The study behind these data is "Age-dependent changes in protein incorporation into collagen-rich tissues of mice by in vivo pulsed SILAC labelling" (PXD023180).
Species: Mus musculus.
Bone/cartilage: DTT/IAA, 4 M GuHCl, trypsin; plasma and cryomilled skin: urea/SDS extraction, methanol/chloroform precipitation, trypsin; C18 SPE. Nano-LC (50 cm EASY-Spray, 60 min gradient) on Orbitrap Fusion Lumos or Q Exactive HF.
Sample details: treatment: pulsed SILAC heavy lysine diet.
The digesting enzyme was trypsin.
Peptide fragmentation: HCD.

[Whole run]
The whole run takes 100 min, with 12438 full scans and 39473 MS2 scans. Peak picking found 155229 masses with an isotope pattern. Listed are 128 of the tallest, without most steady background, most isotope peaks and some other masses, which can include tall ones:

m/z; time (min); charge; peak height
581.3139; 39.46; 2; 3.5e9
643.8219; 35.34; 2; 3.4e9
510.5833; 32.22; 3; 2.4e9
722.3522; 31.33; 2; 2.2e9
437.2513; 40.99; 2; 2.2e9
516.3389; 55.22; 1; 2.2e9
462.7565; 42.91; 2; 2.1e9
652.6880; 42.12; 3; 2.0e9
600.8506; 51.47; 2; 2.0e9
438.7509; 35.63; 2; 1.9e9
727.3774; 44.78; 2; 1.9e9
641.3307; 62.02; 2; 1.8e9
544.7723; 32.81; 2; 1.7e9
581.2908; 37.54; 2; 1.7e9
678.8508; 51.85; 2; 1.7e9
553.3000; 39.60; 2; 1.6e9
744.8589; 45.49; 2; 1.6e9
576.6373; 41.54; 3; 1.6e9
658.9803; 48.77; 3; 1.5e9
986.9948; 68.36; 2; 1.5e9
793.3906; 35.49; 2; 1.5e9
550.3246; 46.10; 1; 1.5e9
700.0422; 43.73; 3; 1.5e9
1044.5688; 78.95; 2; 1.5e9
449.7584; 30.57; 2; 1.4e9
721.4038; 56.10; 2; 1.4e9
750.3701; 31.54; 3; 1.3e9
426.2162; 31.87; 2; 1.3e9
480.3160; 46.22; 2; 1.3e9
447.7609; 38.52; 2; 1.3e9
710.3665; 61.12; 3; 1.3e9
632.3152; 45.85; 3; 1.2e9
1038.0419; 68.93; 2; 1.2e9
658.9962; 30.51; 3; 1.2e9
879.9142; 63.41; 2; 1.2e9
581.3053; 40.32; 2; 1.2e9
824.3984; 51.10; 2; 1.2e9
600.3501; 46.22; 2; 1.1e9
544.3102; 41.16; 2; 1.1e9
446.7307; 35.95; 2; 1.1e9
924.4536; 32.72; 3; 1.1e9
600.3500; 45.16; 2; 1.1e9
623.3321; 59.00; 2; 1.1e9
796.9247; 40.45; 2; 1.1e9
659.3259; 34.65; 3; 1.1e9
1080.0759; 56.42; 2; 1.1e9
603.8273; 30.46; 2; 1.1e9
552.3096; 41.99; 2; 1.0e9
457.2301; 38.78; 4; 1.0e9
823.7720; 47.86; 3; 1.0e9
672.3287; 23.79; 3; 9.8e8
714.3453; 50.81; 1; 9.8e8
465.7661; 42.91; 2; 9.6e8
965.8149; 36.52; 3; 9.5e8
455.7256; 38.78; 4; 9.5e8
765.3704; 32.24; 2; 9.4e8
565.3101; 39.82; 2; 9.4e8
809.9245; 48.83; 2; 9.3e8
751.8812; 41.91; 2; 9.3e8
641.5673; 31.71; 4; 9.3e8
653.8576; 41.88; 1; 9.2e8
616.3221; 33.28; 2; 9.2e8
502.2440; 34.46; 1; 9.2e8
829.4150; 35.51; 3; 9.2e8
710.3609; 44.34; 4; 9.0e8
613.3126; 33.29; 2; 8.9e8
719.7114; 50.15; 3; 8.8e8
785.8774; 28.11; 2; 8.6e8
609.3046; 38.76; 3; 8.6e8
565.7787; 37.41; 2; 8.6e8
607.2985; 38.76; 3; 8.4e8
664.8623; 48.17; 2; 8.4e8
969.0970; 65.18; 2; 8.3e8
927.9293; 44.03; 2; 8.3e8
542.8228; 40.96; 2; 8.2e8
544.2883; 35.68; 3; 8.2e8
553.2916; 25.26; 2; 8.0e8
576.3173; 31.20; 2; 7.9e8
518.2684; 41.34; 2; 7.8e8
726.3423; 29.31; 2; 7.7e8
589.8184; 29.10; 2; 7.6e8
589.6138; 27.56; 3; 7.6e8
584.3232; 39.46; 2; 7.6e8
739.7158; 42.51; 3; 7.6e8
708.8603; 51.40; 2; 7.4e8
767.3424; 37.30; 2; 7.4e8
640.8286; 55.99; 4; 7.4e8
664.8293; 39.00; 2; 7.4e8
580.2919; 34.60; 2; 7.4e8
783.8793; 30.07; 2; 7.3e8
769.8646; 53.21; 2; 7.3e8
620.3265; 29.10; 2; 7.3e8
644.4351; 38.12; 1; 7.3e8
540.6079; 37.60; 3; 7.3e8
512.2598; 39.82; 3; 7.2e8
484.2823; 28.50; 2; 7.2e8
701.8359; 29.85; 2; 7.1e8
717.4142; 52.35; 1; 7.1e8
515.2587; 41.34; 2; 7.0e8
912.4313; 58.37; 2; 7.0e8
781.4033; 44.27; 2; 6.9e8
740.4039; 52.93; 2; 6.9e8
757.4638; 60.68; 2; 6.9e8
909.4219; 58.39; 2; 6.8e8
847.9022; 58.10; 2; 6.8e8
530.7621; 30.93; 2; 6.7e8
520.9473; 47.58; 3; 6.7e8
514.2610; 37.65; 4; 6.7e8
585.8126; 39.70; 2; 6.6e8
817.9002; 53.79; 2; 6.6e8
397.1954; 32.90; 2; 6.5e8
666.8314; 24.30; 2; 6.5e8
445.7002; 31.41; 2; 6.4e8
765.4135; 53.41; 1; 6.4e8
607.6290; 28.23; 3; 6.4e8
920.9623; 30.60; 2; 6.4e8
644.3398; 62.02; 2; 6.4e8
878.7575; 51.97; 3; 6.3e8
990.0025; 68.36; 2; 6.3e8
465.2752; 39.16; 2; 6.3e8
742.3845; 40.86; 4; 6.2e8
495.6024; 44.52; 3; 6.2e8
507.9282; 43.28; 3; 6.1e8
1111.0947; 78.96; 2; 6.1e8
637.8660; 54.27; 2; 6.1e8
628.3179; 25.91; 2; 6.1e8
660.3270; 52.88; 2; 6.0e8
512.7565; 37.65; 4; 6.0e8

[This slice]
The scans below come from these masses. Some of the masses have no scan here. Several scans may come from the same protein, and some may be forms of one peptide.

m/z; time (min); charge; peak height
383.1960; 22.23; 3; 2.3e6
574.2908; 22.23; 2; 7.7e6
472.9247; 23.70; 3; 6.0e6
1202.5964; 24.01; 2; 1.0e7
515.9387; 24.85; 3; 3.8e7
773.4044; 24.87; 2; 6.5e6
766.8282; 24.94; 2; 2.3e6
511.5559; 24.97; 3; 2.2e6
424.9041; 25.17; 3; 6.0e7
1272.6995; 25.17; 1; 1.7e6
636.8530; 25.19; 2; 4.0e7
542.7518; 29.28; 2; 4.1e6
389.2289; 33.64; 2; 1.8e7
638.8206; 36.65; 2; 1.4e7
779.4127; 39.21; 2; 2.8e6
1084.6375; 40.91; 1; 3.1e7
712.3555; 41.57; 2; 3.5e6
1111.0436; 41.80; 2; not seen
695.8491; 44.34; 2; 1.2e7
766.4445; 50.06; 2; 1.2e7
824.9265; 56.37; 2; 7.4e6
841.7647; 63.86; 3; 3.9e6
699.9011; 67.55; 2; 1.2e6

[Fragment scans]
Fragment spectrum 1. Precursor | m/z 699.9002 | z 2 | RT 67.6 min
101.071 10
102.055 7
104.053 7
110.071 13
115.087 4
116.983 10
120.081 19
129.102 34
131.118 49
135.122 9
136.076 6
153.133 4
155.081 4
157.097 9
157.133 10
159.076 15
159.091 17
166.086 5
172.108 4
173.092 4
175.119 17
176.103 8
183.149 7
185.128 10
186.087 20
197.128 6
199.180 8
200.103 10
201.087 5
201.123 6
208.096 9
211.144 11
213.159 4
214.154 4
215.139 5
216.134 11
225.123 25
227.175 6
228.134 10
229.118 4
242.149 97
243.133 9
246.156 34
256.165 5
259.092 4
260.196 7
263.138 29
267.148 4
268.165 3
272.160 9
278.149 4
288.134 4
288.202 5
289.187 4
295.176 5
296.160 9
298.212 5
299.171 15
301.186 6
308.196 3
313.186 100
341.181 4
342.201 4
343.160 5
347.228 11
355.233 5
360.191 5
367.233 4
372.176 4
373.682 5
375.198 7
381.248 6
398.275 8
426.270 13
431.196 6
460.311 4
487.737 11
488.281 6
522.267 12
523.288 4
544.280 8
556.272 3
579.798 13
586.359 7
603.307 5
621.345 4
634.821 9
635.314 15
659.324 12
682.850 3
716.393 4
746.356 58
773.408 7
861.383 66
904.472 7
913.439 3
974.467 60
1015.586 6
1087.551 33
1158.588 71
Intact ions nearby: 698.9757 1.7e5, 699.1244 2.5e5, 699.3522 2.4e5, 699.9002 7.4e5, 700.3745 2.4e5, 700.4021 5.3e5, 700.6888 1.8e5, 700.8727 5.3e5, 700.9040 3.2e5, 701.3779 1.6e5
Proposed peptides:
1. GVVQDLQQAISKL (0.45)
2. none of these (0.55)
Ion assignments: Imm-Q = 101.071, a2 = 129.102, b2 = 157.097, b3 = 256.165, y2 = 260.196, y3 = 347.228, y4 = 460.311

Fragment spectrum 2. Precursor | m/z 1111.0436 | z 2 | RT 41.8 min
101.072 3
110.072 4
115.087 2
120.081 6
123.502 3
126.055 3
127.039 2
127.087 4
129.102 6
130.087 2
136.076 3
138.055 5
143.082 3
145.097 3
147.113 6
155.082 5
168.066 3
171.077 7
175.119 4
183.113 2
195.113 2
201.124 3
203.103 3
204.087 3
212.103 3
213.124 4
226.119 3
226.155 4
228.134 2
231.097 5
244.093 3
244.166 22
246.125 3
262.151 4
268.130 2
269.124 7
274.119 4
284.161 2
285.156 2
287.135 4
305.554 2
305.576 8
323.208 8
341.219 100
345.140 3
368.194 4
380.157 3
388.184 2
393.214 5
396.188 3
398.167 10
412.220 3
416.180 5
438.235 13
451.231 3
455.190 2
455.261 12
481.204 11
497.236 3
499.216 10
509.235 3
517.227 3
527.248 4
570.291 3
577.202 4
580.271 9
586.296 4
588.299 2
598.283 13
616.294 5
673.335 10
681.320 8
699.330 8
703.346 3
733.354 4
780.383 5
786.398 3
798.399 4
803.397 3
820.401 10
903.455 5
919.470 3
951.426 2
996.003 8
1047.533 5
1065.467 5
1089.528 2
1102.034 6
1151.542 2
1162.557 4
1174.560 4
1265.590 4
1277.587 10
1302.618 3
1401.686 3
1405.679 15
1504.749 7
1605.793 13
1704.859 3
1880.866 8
Proposed peptides:
1. TEGGATVTVKDDQVFSMNPPK (0.99)
Ion assignments: Imm-Q = 101.072, Imm-F = 120.081, y1-H2O = 129.102, y1-NH3 = 130.087, y1 = 147.113, int TV-H2O = 183.113, int PP = 195.113, int TV = 201.124, a2 = 203.103, int NP = 212.103, y2-H2O = 226.155, int QV = 228.134, b2 = 231.097, int DQ = 244.093, y2 = 244.166, int GGAT = 287.135, y3-H2O = 323.208, y3 = 341.219, b4 = 345.140, a5 = 388.184, b5-H2O = 398.167, b5 = 416.180, y4-NH3 = 438.235, y4 = 455.261, b6-H2O = 499.216, b6 = 517.227, a7 = 588.299, b7-H2O = 598.283, b7 = 616.294, y6 = 673.335, b8-H2O = 699.330, y12^2 = 703.346, b9-H2O = 798.399, y14^2 = 803.397, y7 = 820.401, y16^2 = 903.455, y8 = 919.470, y19^2 = 996.003, y9 = 1047.533, p-H2O^2 = 1102.034, y10 = 1162.557, b12 = 1174.560, y11 = 1277.587, b13 = 1302.618, b14 = 1401.686, y12 = 1405.679, y13 = 1504.749, y14 = 1605.793, y15 = 1704.859, b18 = 1880.866

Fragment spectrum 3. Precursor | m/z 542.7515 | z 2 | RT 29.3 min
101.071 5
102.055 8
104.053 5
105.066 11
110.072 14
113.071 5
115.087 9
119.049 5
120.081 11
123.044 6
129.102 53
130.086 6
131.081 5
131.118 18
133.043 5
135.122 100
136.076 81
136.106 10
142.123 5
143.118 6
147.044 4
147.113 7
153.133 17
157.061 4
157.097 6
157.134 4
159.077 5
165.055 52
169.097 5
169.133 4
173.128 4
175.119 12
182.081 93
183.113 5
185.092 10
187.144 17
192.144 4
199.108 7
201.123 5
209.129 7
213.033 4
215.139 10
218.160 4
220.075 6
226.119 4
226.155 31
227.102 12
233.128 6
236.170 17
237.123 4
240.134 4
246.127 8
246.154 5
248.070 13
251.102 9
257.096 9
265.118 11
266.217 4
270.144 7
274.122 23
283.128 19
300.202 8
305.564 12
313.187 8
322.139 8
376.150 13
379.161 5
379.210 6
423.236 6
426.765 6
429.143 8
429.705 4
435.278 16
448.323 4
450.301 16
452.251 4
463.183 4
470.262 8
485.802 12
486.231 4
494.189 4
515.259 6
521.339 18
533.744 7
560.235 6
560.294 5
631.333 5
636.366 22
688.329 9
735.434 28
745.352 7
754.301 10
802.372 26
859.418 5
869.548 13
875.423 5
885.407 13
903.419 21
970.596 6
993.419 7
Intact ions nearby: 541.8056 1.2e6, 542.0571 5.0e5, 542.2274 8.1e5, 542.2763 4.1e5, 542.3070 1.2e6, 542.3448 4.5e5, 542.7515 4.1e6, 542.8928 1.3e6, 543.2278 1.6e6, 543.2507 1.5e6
Proposed peptides:
1. KPSPYDGGTY (0.99)
Ion assignments: Imm-Y = 136.076, y1 = 182.081, b2-NH3 = 209.129, b2 = 226.155, y2-H2O = 265.118, y2 = 283.128, b3 = 313.187, y3-H2O = 322.139, int PYD = 376.150, y4-H2O = 379.161, int SPYD = 463.183, y5-H2O = 494.189, p-H2O^2 = 533.744, int PSPYD = 560.235, b6 = 688.329, b7 = 745.352, y7-H2O = 754.301, b8 = 802.372, a9 = 875.423, b9-H2O = 885.407, b9 = 903.419

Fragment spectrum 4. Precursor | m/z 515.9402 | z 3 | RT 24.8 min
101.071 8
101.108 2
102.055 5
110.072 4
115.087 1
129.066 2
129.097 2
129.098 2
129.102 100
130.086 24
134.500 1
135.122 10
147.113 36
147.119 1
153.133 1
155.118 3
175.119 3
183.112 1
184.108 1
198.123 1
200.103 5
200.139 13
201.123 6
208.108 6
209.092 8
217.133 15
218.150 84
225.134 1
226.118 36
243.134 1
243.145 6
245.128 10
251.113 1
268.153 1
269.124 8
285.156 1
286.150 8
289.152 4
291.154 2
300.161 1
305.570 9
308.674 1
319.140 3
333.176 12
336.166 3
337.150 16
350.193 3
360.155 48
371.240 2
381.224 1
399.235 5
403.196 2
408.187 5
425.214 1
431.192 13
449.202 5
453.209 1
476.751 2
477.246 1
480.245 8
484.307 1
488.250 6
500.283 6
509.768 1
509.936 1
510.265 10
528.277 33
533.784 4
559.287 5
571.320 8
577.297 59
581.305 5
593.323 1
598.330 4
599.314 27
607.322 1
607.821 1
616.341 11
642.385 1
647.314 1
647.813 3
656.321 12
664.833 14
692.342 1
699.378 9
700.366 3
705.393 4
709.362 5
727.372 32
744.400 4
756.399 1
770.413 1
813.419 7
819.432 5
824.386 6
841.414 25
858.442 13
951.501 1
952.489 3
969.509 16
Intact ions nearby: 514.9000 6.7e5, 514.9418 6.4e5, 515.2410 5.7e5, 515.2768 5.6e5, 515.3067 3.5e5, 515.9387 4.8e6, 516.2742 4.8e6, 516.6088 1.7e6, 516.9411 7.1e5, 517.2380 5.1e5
Proposed peptides:
1. ERIEAQNKPFDAK (0.99)
Ion assignments: Imm-Q = 101.071, Imm-K = 101.108, a1 = 102.055, y1-H2O = 129.102, y1-NH3 = 130.086, y1 = 147.113, int AQ = 200.103, y2-H2O = 200.139, y2-NH3 = 201.123, int PF-CO = 217.133, y2 = 218.150, int IE = 243.134, int NK = 243.145, int PF = 245.128, b2-NH3 = 269.124, b2 = 286.150, y5^2 = 289.152, b5-H2O^2 = 291.154, b5^2 = 300.161, y3 = 333.176, int PFD = 360.155, a3 = 371.240, b3-H2O = 381.224, b3 = 399.235, int PFDA = 431.192, y4 = 480.245, int KPFD = 488.250, a4 = 500.283, y9^2 = 509.768, p-H2O^3 = 509.936, p-NH3^3 = 510.265, b4 = 528.277, b9^2 = 533.784, y5-H2O = 559.287, a5 = 571.320, y5 = 577.297, b5-H2O = 581.305, b5 = 599.314, b10^2 = 607.322, b10^2 13C = 607.821, b11-NH3^2 = 656.321, b11^2 = 664.833, a6 = 699.378, y12-NH3^2 = 700.366, y6 = 705.393, b6-H2O = 709.362, b6 = 727.372, a7 = 813.419, y7 = 819.432, b7-NH3 = 824.386, b7 = 841.414, b8-H2O = 951.501, b8-NH3 = 952.489, b8 = 969.509

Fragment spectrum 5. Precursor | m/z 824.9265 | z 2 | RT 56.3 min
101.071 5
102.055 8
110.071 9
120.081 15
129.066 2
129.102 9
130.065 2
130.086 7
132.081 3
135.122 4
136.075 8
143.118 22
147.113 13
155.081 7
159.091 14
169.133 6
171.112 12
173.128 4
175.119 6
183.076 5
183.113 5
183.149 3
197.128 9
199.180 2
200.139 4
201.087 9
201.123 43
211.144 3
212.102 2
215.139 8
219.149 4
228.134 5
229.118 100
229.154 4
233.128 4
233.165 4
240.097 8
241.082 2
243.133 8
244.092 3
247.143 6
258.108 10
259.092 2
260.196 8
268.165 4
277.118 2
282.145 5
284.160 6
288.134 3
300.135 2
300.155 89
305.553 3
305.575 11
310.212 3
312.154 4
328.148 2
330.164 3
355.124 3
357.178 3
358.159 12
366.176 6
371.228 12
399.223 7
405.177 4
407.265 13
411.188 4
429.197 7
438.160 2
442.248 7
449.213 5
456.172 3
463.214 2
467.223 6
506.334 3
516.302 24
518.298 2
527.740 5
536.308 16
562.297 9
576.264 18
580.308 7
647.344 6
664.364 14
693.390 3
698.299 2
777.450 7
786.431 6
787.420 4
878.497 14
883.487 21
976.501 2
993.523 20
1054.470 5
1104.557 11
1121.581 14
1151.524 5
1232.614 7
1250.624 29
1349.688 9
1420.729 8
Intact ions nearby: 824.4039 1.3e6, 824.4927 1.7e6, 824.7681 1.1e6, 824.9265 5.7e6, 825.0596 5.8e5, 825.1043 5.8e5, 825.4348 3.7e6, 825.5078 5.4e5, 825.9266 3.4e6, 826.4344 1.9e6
Proposed peptides:
1. VEAVEQDTLQEFLK (0.99)
Ion assignments: Imm-Q = 101.071, Imm-E = 102.055, Imm-F = 120.081, y1-H2O = 129.102, y1-NH3 = 130.086, int AV-CO = 143.118, y1 = 147.113, int AV = 171.112, int EA-H2O = 183.076, int TL-H2O = 197.128, int EA = 201.087, a2 = 201.123, int TL = 215.139, b2 = 229.118, int EQ-H2O = 240.097, int QD = 244.092, int EQ = 258.108, y2 = 260.196, int EF = 277.118, b3-H2O = 282.145, b3 = 300.155, int DTL-H2O = 312.154, int DTL = 330.164, int VEQ = 357.178, a4 = 371.228, b4 = 399.223, int QEF = 405.177, y3 = 407.265, int EAVE = 429.197, y4-H2O = 518.298, y4 = 536.308, y5-NH3 = 647.344, y5 = 664.364, y6 = 777.450, y7 = 878.497, y8-NH3 = 976.501, y8 = 993.523, y9-NH3 = 1104.557, y9 = 1121.581, y10-H2O = 1232.614, y10 = 1250.624, y11 = 1349.688, y12 = 1420.729

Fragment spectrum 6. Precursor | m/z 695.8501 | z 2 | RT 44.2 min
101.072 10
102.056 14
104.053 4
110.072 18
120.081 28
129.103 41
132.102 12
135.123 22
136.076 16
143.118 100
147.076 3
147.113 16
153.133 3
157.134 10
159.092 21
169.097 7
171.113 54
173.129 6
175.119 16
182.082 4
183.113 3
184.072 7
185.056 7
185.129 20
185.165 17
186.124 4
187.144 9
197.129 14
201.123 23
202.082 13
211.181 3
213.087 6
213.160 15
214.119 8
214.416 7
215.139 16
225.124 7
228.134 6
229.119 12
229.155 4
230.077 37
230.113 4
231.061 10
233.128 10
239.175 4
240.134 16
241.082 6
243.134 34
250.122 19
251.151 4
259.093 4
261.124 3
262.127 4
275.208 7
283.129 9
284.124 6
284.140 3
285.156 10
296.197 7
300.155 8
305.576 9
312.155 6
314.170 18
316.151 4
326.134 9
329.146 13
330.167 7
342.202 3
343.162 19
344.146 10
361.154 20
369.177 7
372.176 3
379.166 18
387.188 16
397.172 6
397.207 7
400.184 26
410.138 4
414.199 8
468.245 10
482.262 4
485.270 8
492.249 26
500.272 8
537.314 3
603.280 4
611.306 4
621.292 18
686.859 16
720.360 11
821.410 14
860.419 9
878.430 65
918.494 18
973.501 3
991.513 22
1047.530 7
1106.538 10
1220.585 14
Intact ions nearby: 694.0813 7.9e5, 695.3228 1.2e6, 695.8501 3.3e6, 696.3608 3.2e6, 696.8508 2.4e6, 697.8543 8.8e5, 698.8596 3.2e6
Proposed peptides:
1. AVNDLGTVEIECK (0.99)
Ion assignments: Imm-E = 102.056, y1-H2O = 129.103, a2 = 143.118, y1 = 147.113, b2 = 171.113, y2 = 250.122, b3 = 285.156, int TVE-H2O = 312.155, int VND = 329.146, int TVE = 330.167, int VEI = 342.202, int NDL = 343.162, y3-H2O = 361.154, int EIE = 372.176, y3 = 379.166, int DLGT = 387.188, b4 = 400.184, y4 = 492.249, y5-H2O = 603.280, y5 = 621.292, y6 = 720.360, y7 = 821.410, y8-H2O = 860.419, y8 = 878.430, y9-H2O = 973.501, y9 = 991.513, y10 = 1106.538, y11 = 1220.585

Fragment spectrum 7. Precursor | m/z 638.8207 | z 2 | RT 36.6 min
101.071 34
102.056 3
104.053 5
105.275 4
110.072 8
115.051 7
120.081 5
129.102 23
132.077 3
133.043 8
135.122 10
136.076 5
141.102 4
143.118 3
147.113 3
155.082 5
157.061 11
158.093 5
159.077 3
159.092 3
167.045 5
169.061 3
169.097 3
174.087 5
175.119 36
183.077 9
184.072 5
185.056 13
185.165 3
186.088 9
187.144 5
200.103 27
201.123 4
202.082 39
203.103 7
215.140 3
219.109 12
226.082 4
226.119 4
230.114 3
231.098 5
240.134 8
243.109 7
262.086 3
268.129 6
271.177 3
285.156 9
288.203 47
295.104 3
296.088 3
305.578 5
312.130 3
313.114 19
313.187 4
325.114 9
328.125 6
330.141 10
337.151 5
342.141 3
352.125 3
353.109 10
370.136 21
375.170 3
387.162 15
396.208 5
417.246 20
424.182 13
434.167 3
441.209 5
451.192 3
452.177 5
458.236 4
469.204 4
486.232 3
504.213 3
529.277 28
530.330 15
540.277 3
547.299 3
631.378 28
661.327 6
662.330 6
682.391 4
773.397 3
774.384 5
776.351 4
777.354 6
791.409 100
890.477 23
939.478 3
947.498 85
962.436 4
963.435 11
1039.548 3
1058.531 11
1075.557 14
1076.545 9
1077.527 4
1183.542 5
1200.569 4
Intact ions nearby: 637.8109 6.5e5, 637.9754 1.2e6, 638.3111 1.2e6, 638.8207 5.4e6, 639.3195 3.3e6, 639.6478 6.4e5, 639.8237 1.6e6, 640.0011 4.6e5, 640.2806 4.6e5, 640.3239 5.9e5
Proposed peptides:
1. SNQGVC[Carbamidomethyl]TLEIR (0.99)
Ion assignments: Imm-Q = 101.071, Imm-E = 102.056, Imm-C(cam) = 133.043, y1-NH3 = 158.093, a2 = 174.087, y1 = 175.119, b2-H2O = 184.072, b2-NH3 = 185.056, int QG = 186.088, int TL-CO = 187.144, b2 = 202.082, int TL = 215.140, int NQ = 243.109, int C[Carbamidomethyl]T = 262.086, y2-NH3 = 271.177, int QGV = 285.156, y2 = 288.203, b3-H2O = 312.130, b3-NH3 = 313.114, b3 = 330.141, b4-NH3 = 370.136, int C[Carbamidomethyl]TL = 375.170, b4 = 387.162, y6^2 = 396.208, y3 = 417.246, a5 = 458.236, b5-NH3 = 469.204, b5 = 486.232, int C[Carbamidomethyl]TLE = 504.213, y9-H2O^2 = 529.277, y4 = 530.330, y5 = 631.378, y6-H2O = 773.397, y6-NH3 = 774.384, y6 = 791.409, y7 = 890.477, y8 = 947.498, y9-NH3 = 1058.531, y9 = 1075.557

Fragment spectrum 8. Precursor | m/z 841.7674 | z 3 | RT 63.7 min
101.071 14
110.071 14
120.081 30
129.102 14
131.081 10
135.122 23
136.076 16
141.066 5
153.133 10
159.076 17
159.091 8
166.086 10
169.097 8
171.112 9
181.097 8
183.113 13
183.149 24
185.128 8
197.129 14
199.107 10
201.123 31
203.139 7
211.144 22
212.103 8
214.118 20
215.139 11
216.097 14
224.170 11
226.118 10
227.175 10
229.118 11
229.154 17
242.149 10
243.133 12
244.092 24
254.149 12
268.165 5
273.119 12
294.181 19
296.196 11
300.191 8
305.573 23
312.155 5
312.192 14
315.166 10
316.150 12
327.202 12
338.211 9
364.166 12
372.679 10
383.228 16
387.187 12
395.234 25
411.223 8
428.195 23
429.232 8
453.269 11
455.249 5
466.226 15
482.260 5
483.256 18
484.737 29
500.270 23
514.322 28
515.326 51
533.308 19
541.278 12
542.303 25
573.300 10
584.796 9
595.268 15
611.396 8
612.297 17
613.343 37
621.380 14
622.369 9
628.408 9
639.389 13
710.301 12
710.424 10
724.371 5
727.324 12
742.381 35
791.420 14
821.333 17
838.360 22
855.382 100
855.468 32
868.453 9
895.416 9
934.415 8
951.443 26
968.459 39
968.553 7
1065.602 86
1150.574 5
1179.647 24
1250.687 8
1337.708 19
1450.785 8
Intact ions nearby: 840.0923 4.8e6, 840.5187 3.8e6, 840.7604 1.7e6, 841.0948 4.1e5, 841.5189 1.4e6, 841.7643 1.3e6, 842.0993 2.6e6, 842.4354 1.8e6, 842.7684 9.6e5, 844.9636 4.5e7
Proposed peptides:
1. M[Oxidation]QGTLEDQIIQANPLLEAFGNAK[Label:13C(6)] (0.99)
Ion assignments: Imm-Q = 101.071, Imm-F = 120.081, y1-H2O = 135.122, y1 = 153.133, b2-CH4SO = 212.103, y2 = 224.170, y3 = 338.211, y4 = 395.234, int PLLE = 453.269, b5-CH4SO = 483.256, y10^2 = 533.308, y5 = 542.303, b6-CH4SO = 612.297, y6 = 613.343, y7-H2O = 724.371, b7-CH4SO = 727.324, y7 = 742.381, b8-CH4SO = 855.382, y8 = 855.468, y9 = 968.553, y10 = 1065.602, y11 = 1179.647, y12 = 1250.687

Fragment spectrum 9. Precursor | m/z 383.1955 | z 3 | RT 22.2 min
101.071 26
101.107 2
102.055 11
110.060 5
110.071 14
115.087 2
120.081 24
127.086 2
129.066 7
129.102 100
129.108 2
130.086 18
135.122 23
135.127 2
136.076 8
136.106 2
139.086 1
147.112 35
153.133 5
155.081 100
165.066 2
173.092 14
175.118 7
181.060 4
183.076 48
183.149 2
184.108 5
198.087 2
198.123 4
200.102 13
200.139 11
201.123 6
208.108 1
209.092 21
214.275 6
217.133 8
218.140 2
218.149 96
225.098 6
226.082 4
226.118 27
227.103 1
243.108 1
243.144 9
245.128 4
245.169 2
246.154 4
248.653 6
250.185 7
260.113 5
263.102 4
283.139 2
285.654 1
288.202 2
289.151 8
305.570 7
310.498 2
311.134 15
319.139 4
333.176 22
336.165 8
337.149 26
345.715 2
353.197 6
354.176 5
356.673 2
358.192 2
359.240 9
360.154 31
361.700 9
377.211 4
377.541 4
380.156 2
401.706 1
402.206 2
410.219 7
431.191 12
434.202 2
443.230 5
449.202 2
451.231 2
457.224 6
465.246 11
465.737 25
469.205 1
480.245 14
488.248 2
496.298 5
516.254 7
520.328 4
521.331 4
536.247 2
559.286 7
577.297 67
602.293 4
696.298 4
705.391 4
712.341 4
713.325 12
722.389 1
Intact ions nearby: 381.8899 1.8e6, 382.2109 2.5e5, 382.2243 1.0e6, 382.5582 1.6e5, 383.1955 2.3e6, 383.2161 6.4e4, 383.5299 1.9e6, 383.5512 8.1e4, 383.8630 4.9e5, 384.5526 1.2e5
Compared with scan 4, the neutral mass is about 398.23 Da lighter. The peaks in common include scan 4's y1, y2, y3, y4, y5, y5^2 and y6.
Proposed peptides:
1. EAQNKPFDAK (0.99)
Ion assignments: Imm-Q = 101.071, Imm-K = 101.107, a1 = 102.055, Imm-F = 120.081, y1-H2O = 129.102, y1-NH3 = 130.086, y1 = 147.112, a2 = 173.092, b2-H2O = 183.076, y2-H2O = 200.139, y2-NH3 = 201.123, y2 = 218.149, y5^2 = 289.151, b3-H2O = 311.134, y3 = 333.176, y6^2 = 353.197, int PFD = 360.154, y7-NH3^2 = 401.706, y7^2 = 410.219, int PFDA = 431.191, y8-H2O^2 = 465.246, y8-NH3^2 = 465.737, y4 = 480.245, int KPFD = 488.248, y5-H2O = 559.286, y5 = 577.297, y6 = 705.391

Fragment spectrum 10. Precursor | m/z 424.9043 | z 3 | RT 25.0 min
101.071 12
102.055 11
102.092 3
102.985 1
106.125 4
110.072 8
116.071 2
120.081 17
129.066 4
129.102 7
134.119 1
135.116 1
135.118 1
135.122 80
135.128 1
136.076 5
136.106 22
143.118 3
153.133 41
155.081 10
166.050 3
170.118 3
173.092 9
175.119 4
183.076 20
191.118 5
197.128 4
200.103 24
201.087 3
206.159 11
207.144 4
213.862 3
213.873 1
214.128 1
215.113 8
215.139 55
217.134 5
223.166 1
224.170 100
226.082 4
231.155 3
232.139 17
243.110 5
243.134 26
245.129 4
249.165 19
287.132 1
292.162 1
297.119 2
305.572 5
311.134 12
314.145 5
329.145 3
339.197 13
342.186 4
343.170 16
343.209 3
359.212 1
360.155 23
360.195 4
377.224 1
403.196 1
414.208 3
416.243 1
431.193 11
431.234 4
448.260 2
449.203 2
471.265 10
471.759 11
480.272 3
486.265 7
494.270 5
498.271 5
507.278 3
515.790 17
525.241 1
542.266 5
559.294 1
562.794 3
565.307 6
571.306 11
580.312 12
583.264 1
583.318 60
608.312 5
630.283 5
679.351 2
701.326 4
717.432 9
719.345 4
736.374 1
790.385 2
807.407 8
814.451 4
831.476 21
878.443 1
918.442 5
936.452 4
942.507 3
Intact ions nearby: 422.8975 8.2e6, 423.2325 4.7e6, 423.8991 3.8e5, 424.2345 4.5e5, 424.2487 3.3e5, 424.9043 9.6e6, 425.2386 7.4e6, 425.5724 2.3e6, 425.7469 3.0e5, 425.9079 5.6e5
Proposed peptides:
1. IEAQNK[Label:13C(6)]PFDAK[Label:13C(6)] (0.99)
Ion assignments: Imm-Q = 101.071, Imm-E = 102.055, Imm-F = 120.081, y1-H2O = 135.122, y1-NH3 = 136.106, y1 = 153.133, int EA-CO = 173.092, int EA-H2O = 183.076, int AQ = 200.103, int EA = 201.087, y2-H2O = 206.159, y2-NH3 = 207.144, int QN-CO = 215.113, a2 = 215.139, int PF-CO = 217.134, y2 = 224.170, int QN = 243.110, b2 = 243.134, int PF = 245.129, int NK[Label:13C(6)] = 249.165, y5^2 = 292.162, int EAQ-H2O = 311.134, int AQN = 314.145, int EAQ = 329.145, y3 = 339.197, int PFD = 360.155, int QNK[Label:13C(6)] = 377.224, y7^2 = 416.243, int PFDA = 431.193, int AQNK[Label:13C(6)] = 448.260, y8-H2O^2 = 471.265, y8-NH3^2 = 471.759, y8^2 = 480.272, y4 = 486.265, int K[Label:13C(6)]PFD = 494.270, y9-NH3^2 = 507.278, y9^2 = 515.790, y5-H2O = 565.307, y10-H2O^2 = 571.306, y10^2 = 580.312, y5 = 583.318, y6 = 717.432, y7-NH3 = 814.451, y7 = 831.476, y8-NH3 = 942.507

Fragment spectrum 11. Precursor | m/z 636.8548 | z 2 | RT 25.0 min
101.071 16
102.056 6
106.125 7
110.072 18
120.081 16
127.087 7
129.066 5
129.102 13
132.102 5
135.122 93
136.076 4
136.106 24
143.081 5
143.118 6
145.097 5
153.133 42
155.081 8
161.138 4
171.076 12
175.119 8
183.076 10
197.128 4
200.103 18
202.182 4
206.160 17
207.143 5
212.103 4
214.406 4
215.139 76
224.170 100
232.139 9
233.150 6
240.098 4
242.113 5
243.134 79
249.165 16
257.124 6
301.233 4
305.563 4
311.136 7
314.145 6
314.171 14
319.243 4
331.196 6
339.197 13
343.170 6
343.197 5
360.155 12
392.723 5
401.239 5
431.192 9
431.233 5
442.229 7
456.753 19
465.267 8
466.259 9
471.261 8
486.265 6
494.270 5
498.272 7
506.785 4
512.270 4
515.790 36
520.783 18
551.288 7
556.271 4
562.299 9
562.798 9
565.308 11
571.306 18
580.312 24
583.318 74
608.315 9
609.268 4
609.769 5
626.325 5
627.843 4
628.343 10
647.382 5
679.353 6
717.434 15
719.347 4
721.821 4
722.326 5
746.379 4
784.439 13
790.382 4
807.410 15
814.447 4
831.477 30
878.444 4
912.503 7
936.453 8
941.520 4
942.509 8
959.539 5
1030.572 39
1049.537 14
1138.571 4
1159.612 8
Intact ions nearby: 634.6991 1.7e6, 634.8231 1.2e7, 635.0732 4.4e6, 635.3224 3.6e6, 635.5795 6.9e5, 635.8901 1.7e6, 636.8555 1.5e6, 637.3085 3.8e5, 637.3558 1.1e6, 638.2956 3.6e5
Same neutral mass as scan 10, in a different charge state and at about the same time. Shared peaks include that scan's y2, y3, y4, y5, y6, y7, y9^2 and y10^2.
Proposed peptides:
1. IEAQNK[Label:13C(6)]PFDAK[Label:13C(6)] (0.99)
Ion assignments: Imm-Q = 101.071, Imm-E = 102.056, Imm-F = 120.081, y1-H2O = 135.122, y1-NH3 = 136.106, y1 = 153.133, int AQ = 200.103, y2-H2O = 206.160, y2-NH3 = 207.143, a2 = 215.139, y2 = 224.170, b2 = 243.134, int NK[Label:13C(6)] = 249.165, int AQN = 314.145, b3 = 314.171, y3 = 339.197, int PFD = 360.155, int PFDA = 431.192, b4 = 442.229, y8-H2O^2 = 471.261, y4 = 486.265, int K[Label:13C(6)]PFD = 494.270, y9-H2O^2 = 506.785, y9^2 = 515.790, b5 = 556.271, y5-H2O = 565.308, y10-H2O^2 = 571.306, y10^2 = 580.312, y5 = 583.318, p-H2O^2 = 627.843, p-NH3^2 = 628.343, y6 = 717.434, y7-NH3 = 814.447, y7 = 831.477, y8-H2O = 941.520, y8-NH3 = 942.509, y8 = 959.539, y9 = 1030.572, b9 = 1049.537, y10 = 1159.612

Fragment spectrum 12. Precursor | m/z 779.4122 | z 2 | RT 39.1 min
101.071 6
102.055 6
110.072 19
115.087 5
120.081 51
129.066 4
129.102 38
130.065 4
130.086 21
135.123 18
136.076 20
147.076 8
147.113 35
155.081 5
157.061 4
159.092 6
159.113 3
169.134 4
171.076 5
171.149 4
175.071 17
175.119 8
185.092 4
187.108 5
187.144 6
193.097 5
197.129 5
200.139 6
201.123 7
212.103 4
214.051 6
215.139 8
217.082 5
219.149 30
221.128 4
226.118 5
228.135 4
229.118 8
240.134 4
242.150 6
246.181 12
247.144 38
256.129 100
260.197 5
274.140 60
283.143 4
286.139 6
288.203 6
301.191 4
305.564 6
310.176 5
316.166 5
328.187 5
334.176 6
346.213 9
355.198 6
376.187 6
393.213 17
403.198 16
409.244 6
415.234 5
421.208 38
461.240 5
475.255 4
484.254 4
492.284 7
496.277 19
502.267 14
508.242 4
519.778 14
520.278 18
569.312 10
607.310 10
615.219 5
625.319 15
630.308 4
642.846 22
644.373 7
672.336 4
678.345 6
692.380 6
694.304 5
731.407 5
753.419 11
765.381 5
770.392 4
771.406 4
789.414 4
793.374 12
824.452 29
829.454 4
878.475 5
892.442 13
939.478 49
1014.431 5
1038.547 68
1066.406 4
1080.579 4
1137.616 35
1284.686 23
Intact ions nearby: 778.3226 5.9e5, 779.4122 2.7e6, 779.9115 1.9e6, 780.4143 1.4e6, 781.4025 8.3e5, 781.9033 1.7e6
Proposed peptides:
1. SSVFVVDAKESYVK (0.99)
Ion assignments: Imm-E = 102.055, Imm-F = 120.081, y1-H2O = 129.102, y1-NH3 = 130.086, Imm-Y = 136.076, a2 = 147.076, y1 = 147.113, b2-H2O = 157.061, int SV-CO = 159.113, b2 = 175.071, int SV = 187.108, int AK = 200.139, int ES = 217.082, int VF-CO = 219.149, y2 = 246.181, int VF = 247.144, b3-H2O = 256.129, b3 = 274.140, int VDA = 286.139, int SVF-H2O = 316.166, int SVF = 334.176, int VFV = 346.213, a4 = 393.213, b4-H2O = 403.198, y3 = 409.244, b4 = 421.208, y8-H2O^2 = 461.240, a5 = 492.284, y4 = 496.277, b5-H2O = 502.267, int KESY = 508.242, y9^2 = 519.778, b5 = 520.278, y10^2 = 569.312, y5-H2O = 607.310, y5 = 625.319, y11^2 = 642.846, y12^2 = 692.380, y6 = 753.419, y7 = 824.452, y8 = 939.478, y9 = 1038.547, y10 = 1137.616, y11 = 1284.686

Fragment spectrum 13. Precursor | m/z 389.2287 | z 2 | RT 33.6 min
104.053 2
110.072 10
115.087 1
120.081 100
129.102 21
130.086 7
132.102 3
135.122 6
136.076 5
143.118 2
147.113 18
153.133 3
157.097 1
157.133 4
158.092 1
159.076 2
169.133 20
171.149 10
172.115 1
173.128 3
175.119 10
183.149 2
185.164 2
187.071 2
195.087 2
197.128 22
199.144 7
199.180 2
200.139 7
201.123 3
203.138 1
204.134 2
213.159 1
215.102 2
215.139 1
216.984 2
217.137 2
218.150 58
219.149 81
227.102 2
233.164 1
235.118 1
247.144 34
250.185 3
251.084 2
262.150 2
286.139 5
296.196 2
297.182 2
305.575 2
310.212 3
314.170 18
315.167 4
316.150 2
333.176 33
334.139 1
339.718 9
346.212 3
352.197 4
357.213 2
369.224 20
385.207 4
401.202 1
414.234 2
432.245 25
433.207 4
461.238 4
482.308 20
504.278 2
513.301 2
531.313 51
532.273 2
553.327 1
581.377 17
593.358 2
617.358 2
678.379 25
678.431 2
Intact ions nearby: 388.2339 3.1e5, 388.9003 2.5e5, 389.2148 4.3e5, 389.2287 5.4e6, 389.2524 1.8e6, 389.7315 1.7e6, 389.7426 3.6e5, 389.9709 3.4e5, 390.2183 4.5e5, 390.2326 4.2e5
Proposed peptides:
1. VFVVDAK (0.99)
Ion assignments: Imm-F = 120.081, y1-H2O = 129.102, y1-NH3 = 130.086, y1 = 147.113, int DA-CO = 159.076, int VV-CO = 171.149, int DA = 187.071, int VV = 199.144, y2-H2O = 200.139, y2-NH3 = 201.123, int VD = 215.102, y2 = 218.150, a2 = 219.149, b2 = 247.144, int VDA = 286.139, int VVD = 314.170, y3-H2O = 315.167, y3-NH3 = 316.150, y3 = 333.176, b3 = 346.212, int VVDA = 385.207, y4-H2O = 414.234, y4 = 432.245, int FVVD = 461.238, y5-H2O = 513.301, y5 = 531.313, y6 = 678.379

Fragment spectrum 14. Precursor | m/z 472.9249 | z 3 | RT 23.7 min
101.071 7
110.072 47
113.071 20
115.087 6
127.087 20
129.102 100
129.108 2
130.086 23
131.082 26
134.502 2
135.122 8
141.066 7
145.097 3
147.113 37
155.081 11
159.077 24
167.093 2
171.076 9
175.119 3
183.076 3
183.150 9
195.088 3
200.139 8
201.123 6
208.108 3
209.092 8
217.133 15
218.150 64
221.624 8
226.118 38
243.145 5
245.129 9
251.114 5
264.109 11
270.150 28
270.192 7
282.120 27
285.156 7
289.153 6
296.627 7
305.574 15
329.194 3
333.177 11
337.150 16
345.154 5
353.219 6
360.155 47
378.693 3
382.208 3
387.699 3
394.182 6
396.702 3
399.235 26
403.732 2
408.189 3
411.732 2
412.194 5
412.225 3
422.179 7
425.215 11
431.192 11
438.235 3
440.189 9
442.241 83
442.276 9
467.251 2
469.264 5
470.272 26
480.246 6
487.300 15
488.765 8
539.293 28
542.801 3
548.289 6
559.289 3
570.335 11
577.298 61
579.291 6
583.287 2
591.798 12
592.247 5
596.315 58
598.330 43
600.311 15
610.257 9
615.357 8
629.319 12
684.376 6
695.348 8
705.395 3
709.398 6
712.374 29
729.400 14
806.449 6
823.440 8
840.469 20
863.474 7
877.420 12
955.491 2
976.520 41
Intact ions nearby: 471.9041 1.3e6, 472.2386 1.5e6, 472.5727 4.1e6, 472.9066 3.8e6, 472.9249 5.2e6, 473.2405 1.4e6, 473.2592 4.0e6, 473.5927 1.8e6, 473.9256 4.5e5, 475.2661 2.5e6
Relative to scan 4, this peptide measures about 129.05 Da lighter. Shared peaks include scan 4's y1, y2, y3, y4, y5, y5^2 and y6. Moved by the same mass: that scan's b3 to 270.192 (b2 here), b4 to 399.235 (b3 here), b5 to 470.272 (b4 here), b6 to 598.330 (b5 here), b7 to 712.374 (b6 here).
Proposed peptides:
1. RIEAQNKPFDAK (0.99)
Ion assignments: Imm-Q = 101.071, b2-NH3^2 = 127.087, y1-H2O = 129.102, y1-NH3 = 130.086, y1 = 147.113, y3^2 = 167.093, y2-H2O = 200.139, y2-NH3 = 201.123, y2 = 218.150, b2 = 270.192, y5^2 = 289.153, y3 = 333.177, int PFD = 360.155, b3-NH3 = 382.208, b3 = 399.235, b7-H2O^2 = 411.732, b7-NH3^2 = 412.225, int PFDA = 431.192, int AQNK = 442.241, a4 = 442.276, p-NH3^3 = 467.251, b8^2 = 469.264, b4 = 470.272, y4 = 480.246, b9^2 = 542.801, y5-H2O = 559.289, a5 = 570.335, y5 = 577.298, b10-NH3^2 = 591.798, b5 = 598.330, b10^2 = 600.311, a6 = 684.376, b6-NH3 = 695.348, y6 = 705.395, b6 = 712.374, b7-NH3 = 823.440, b7 = 840.469

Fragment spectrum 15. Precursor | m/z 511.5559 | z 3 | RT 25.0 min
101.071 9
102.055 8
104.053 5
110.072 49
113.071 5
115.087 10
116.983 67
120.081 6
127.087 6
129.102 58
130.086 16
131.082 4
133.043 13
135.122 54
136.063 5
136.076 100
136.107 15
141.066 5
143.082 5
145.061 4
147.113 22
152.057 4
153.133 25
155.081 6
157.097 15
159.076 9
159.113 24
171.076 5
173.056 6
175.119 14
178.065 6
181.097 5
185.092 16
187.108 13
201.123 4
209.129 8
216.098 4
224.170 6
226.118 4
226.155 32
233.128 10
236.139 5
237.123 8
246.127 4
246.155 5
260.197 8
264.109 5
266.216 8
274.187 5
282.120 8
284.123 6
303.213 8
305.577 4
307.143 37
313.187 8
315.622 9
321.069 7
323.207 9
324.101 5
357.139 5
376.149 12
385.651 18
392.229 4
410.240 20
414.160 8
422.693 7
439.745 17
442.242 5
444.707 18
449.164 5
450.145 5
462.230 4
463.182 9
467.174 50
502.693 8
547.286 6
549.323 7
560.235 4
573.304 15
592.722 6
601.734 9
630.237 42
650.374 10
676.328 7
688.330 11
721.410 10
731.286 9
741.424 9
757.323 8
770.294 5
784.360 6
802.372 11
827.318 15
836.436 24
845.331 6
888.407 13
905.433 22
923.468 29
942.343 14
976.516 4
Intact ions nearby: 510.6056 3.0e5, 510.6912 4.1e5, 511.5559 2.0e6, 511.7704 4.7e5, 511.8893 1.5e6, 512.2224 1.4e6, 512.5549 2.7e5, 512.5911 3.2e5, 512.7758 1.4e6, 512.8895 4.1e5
Compared with scan 3, this peptide measures about 448.16 Da heavier. Recurring here: that scan's b2, b3, b6 and b8. Moved by the same mass: that scan's y1 to 630.237 (y4 here), y2 to 731.286 (y5 here).
Proposed peptides:
1. KPSPYDGGTYC[Carbamidomethyl]C[Carbamidomethyl]K (0.99)
Ion assignments: y1-H2O = 129.102, y1-NH3 = 130.086, Imm-C(cam) = 133.043, Imm-Y = 136.076, y1 = 147.113, b3^2 = 157.097, b2-NH3 = 209.129, int GGT = 216.098, b2 = 226.155, y2 = 307.143, b3 = 313.187, y4^2 = 315.622, y5-H2O^2 = 357.139, int PYD = 376.149, y6-H2O^2 = 385.651, b4-H2O = 392.229, b4 = 410.240, y7-H2O^2 = 414.160, y3-H2O = 449.164, y3-NH3 = 450.145, int SPYD = 463.182, y3 = 467.174, int PSPYD = 560.235, b5 = 573.304, y10-H2O^2 = 601.734, y4 = 630.237, b6 = 688.330, y5 = 731.286, y6-H2O = 770.294, b8-H2O = 784.360, b8 = 802.372, y7-H2O = 827.318, y7 = 845.331, y8-H2O = 942.343

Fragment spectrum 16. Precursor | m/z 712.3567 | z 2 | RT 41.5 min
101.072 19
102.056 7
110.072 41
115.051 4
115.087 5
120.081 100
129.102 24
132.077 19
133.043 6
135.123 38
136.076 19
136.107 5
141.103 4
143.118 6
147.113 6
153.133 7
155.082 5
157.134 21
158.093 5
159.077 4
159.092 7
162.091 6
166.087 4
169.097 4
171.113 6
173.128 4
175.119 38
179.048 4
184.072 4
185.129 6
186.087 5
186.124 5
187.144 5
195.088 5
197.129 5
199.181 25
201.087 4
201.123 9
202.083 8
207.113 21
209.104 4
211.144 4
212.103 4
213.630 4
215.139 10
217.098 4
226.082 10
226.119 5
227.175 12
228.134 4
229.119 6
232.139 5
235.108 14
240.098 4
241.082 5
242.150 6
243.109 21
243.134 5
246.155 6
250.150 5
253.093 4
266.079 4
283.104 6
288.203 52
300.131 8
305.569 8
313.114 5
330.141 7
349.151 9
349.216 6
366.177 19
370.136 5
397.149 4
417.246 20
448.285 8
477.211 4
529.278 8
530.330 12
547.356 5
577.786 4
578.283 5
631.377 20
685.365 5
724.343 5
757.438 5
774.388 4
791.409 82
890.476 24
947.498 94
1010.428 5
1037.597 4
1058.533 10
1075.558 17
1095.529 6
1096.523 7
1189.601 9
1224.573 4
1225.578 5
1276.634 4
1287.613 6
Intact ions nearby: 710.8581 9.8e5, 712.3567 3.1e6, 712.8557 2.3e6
Against scan 7, the neutral mass is about 147.07 Da heavier. Recurring here: that scan's y2, y3, y4, y5, y6, y7, y8 and y9. Shifted by that mass: that scan's b2 to 349.151 (b3 here), b3 to 477.211 (b4 here).
Proposed peptides:
1. FSNQGVC[Carbamidomethyl]TLEIR (0.99)
Ion assignments: Imm-Q = 101.072, Imm-E = 102.056, Imm-F = 120.081, Imm-C(cam) = 133.043, y1-NH3 = 158.093, y1 = 175.119, int SN-H2O = 184.072, int QG = 186.087, int TL-CO = 187.144, int TL-H2O = 197.129, int SN = 202.083, a2 = 207.113, int TL = 215.139, b2-H2O = 217.098, b2 = 235.108, int NQ = 243.109, int LE = 243.134, y2 = 288.203, int NQG = 300.131, int SNQ = 330.141, b3 = 349.151, y3 = 417.246, b4 = 477.211, y9-H2O^2 = 529.278, y4 = 530.330, y5 = 631.377, y6-NH3 = 774.388, y6 = 791.409, y7 = 890.476, y8 = 947.498, y9-NH3 = 1058.533, y9 = 1075.558, y10 = 1189.601, y11 = 1276.634

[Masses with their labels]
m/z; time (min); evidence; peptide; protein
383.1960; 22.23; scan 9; EAQNKPFDAK; Myh4 (or a close relative)
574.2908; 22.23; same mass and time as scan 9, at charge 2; EAQNKPFDAK; Myh4 (or a close relative)
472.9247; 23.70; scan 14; RIEAQNKPFDAK; Myh4 (or a close relative)
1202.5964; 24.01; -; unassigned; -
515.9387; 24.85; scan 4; ERIEAQNKPFDAK; Myh4 (or a close relative)
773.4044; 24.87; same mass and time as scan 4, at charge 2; ERIEAQNKPFDAK; Myh4 (or a close relative)
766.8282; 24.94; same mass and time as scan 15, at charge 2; KPSPYDGGTYC[Carbamidomethyl]C[Carbamidomethyl]K; Mybpc1
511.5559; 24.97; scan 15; KPSPYDGGTYC[Carbamidomethyl]C[Carbamidomethyl]K; Mybpc1
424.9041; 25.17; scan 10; IEAQNK[Label:13C(6)]PFDAK[Label:13C(6)]; Myh4 (or a close relative)
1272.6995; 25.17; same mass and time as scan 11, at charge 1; IEAQNK[Label:13C(6)]PFDAK[Label:13C(6)]; Myh4 (or a close relative)
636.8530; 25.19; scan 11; IEAQNK[Label:13C(6)]PFDAK[Label:13C(6)]; Myh4 (or a close relative)
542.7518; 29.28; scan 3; KPSPYDGGTY; Mybpc1
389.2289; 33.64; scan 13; VFVVDAK; Myh4 (or a close relative)
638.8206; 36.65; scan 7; SNQGVC[Carbamidomethyl]TLEIR; Mybpc1
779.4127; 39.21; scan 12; SSVFVVDAKESYVK; Myh4
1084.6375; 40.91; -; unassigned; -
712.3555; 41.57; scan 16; FSNQGVC[Carbamidomethyl]TLEIR; Mybpc1
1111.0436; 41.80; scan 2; TEGGATVTVKDDQVFSMNPPK; Myh4
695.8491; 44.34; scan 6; AVNDLGTVEIECK; Mybpc1
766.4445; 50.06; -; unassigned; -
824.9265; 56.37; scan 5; VEAVEQDTLQEFLK; Sh3bgrl3
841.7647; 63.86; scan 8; M[Oxidation]QGTLEDQIIQANPLLEAFGNAK[Label:13C(6)]; a variant or close relative of Myh4
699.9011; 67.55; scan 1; GVVQDLQQAISKL (only a guess); Eef1d, if the peptide is right

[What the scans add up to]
- Scans 2, 4, 8, 9, 10, 11, 12, 13 and 14: 8 peptides of Myosin-4 (Myh4, Q5SX39) or of its close relatives.
- Scans 3, 6, 7, 15 and 16: 5 peptides of Myosin-binding protein C, slow-type (Mybpc1, A0A571BEN1). These scans cover residues 1065-1102 of its 1139 residues.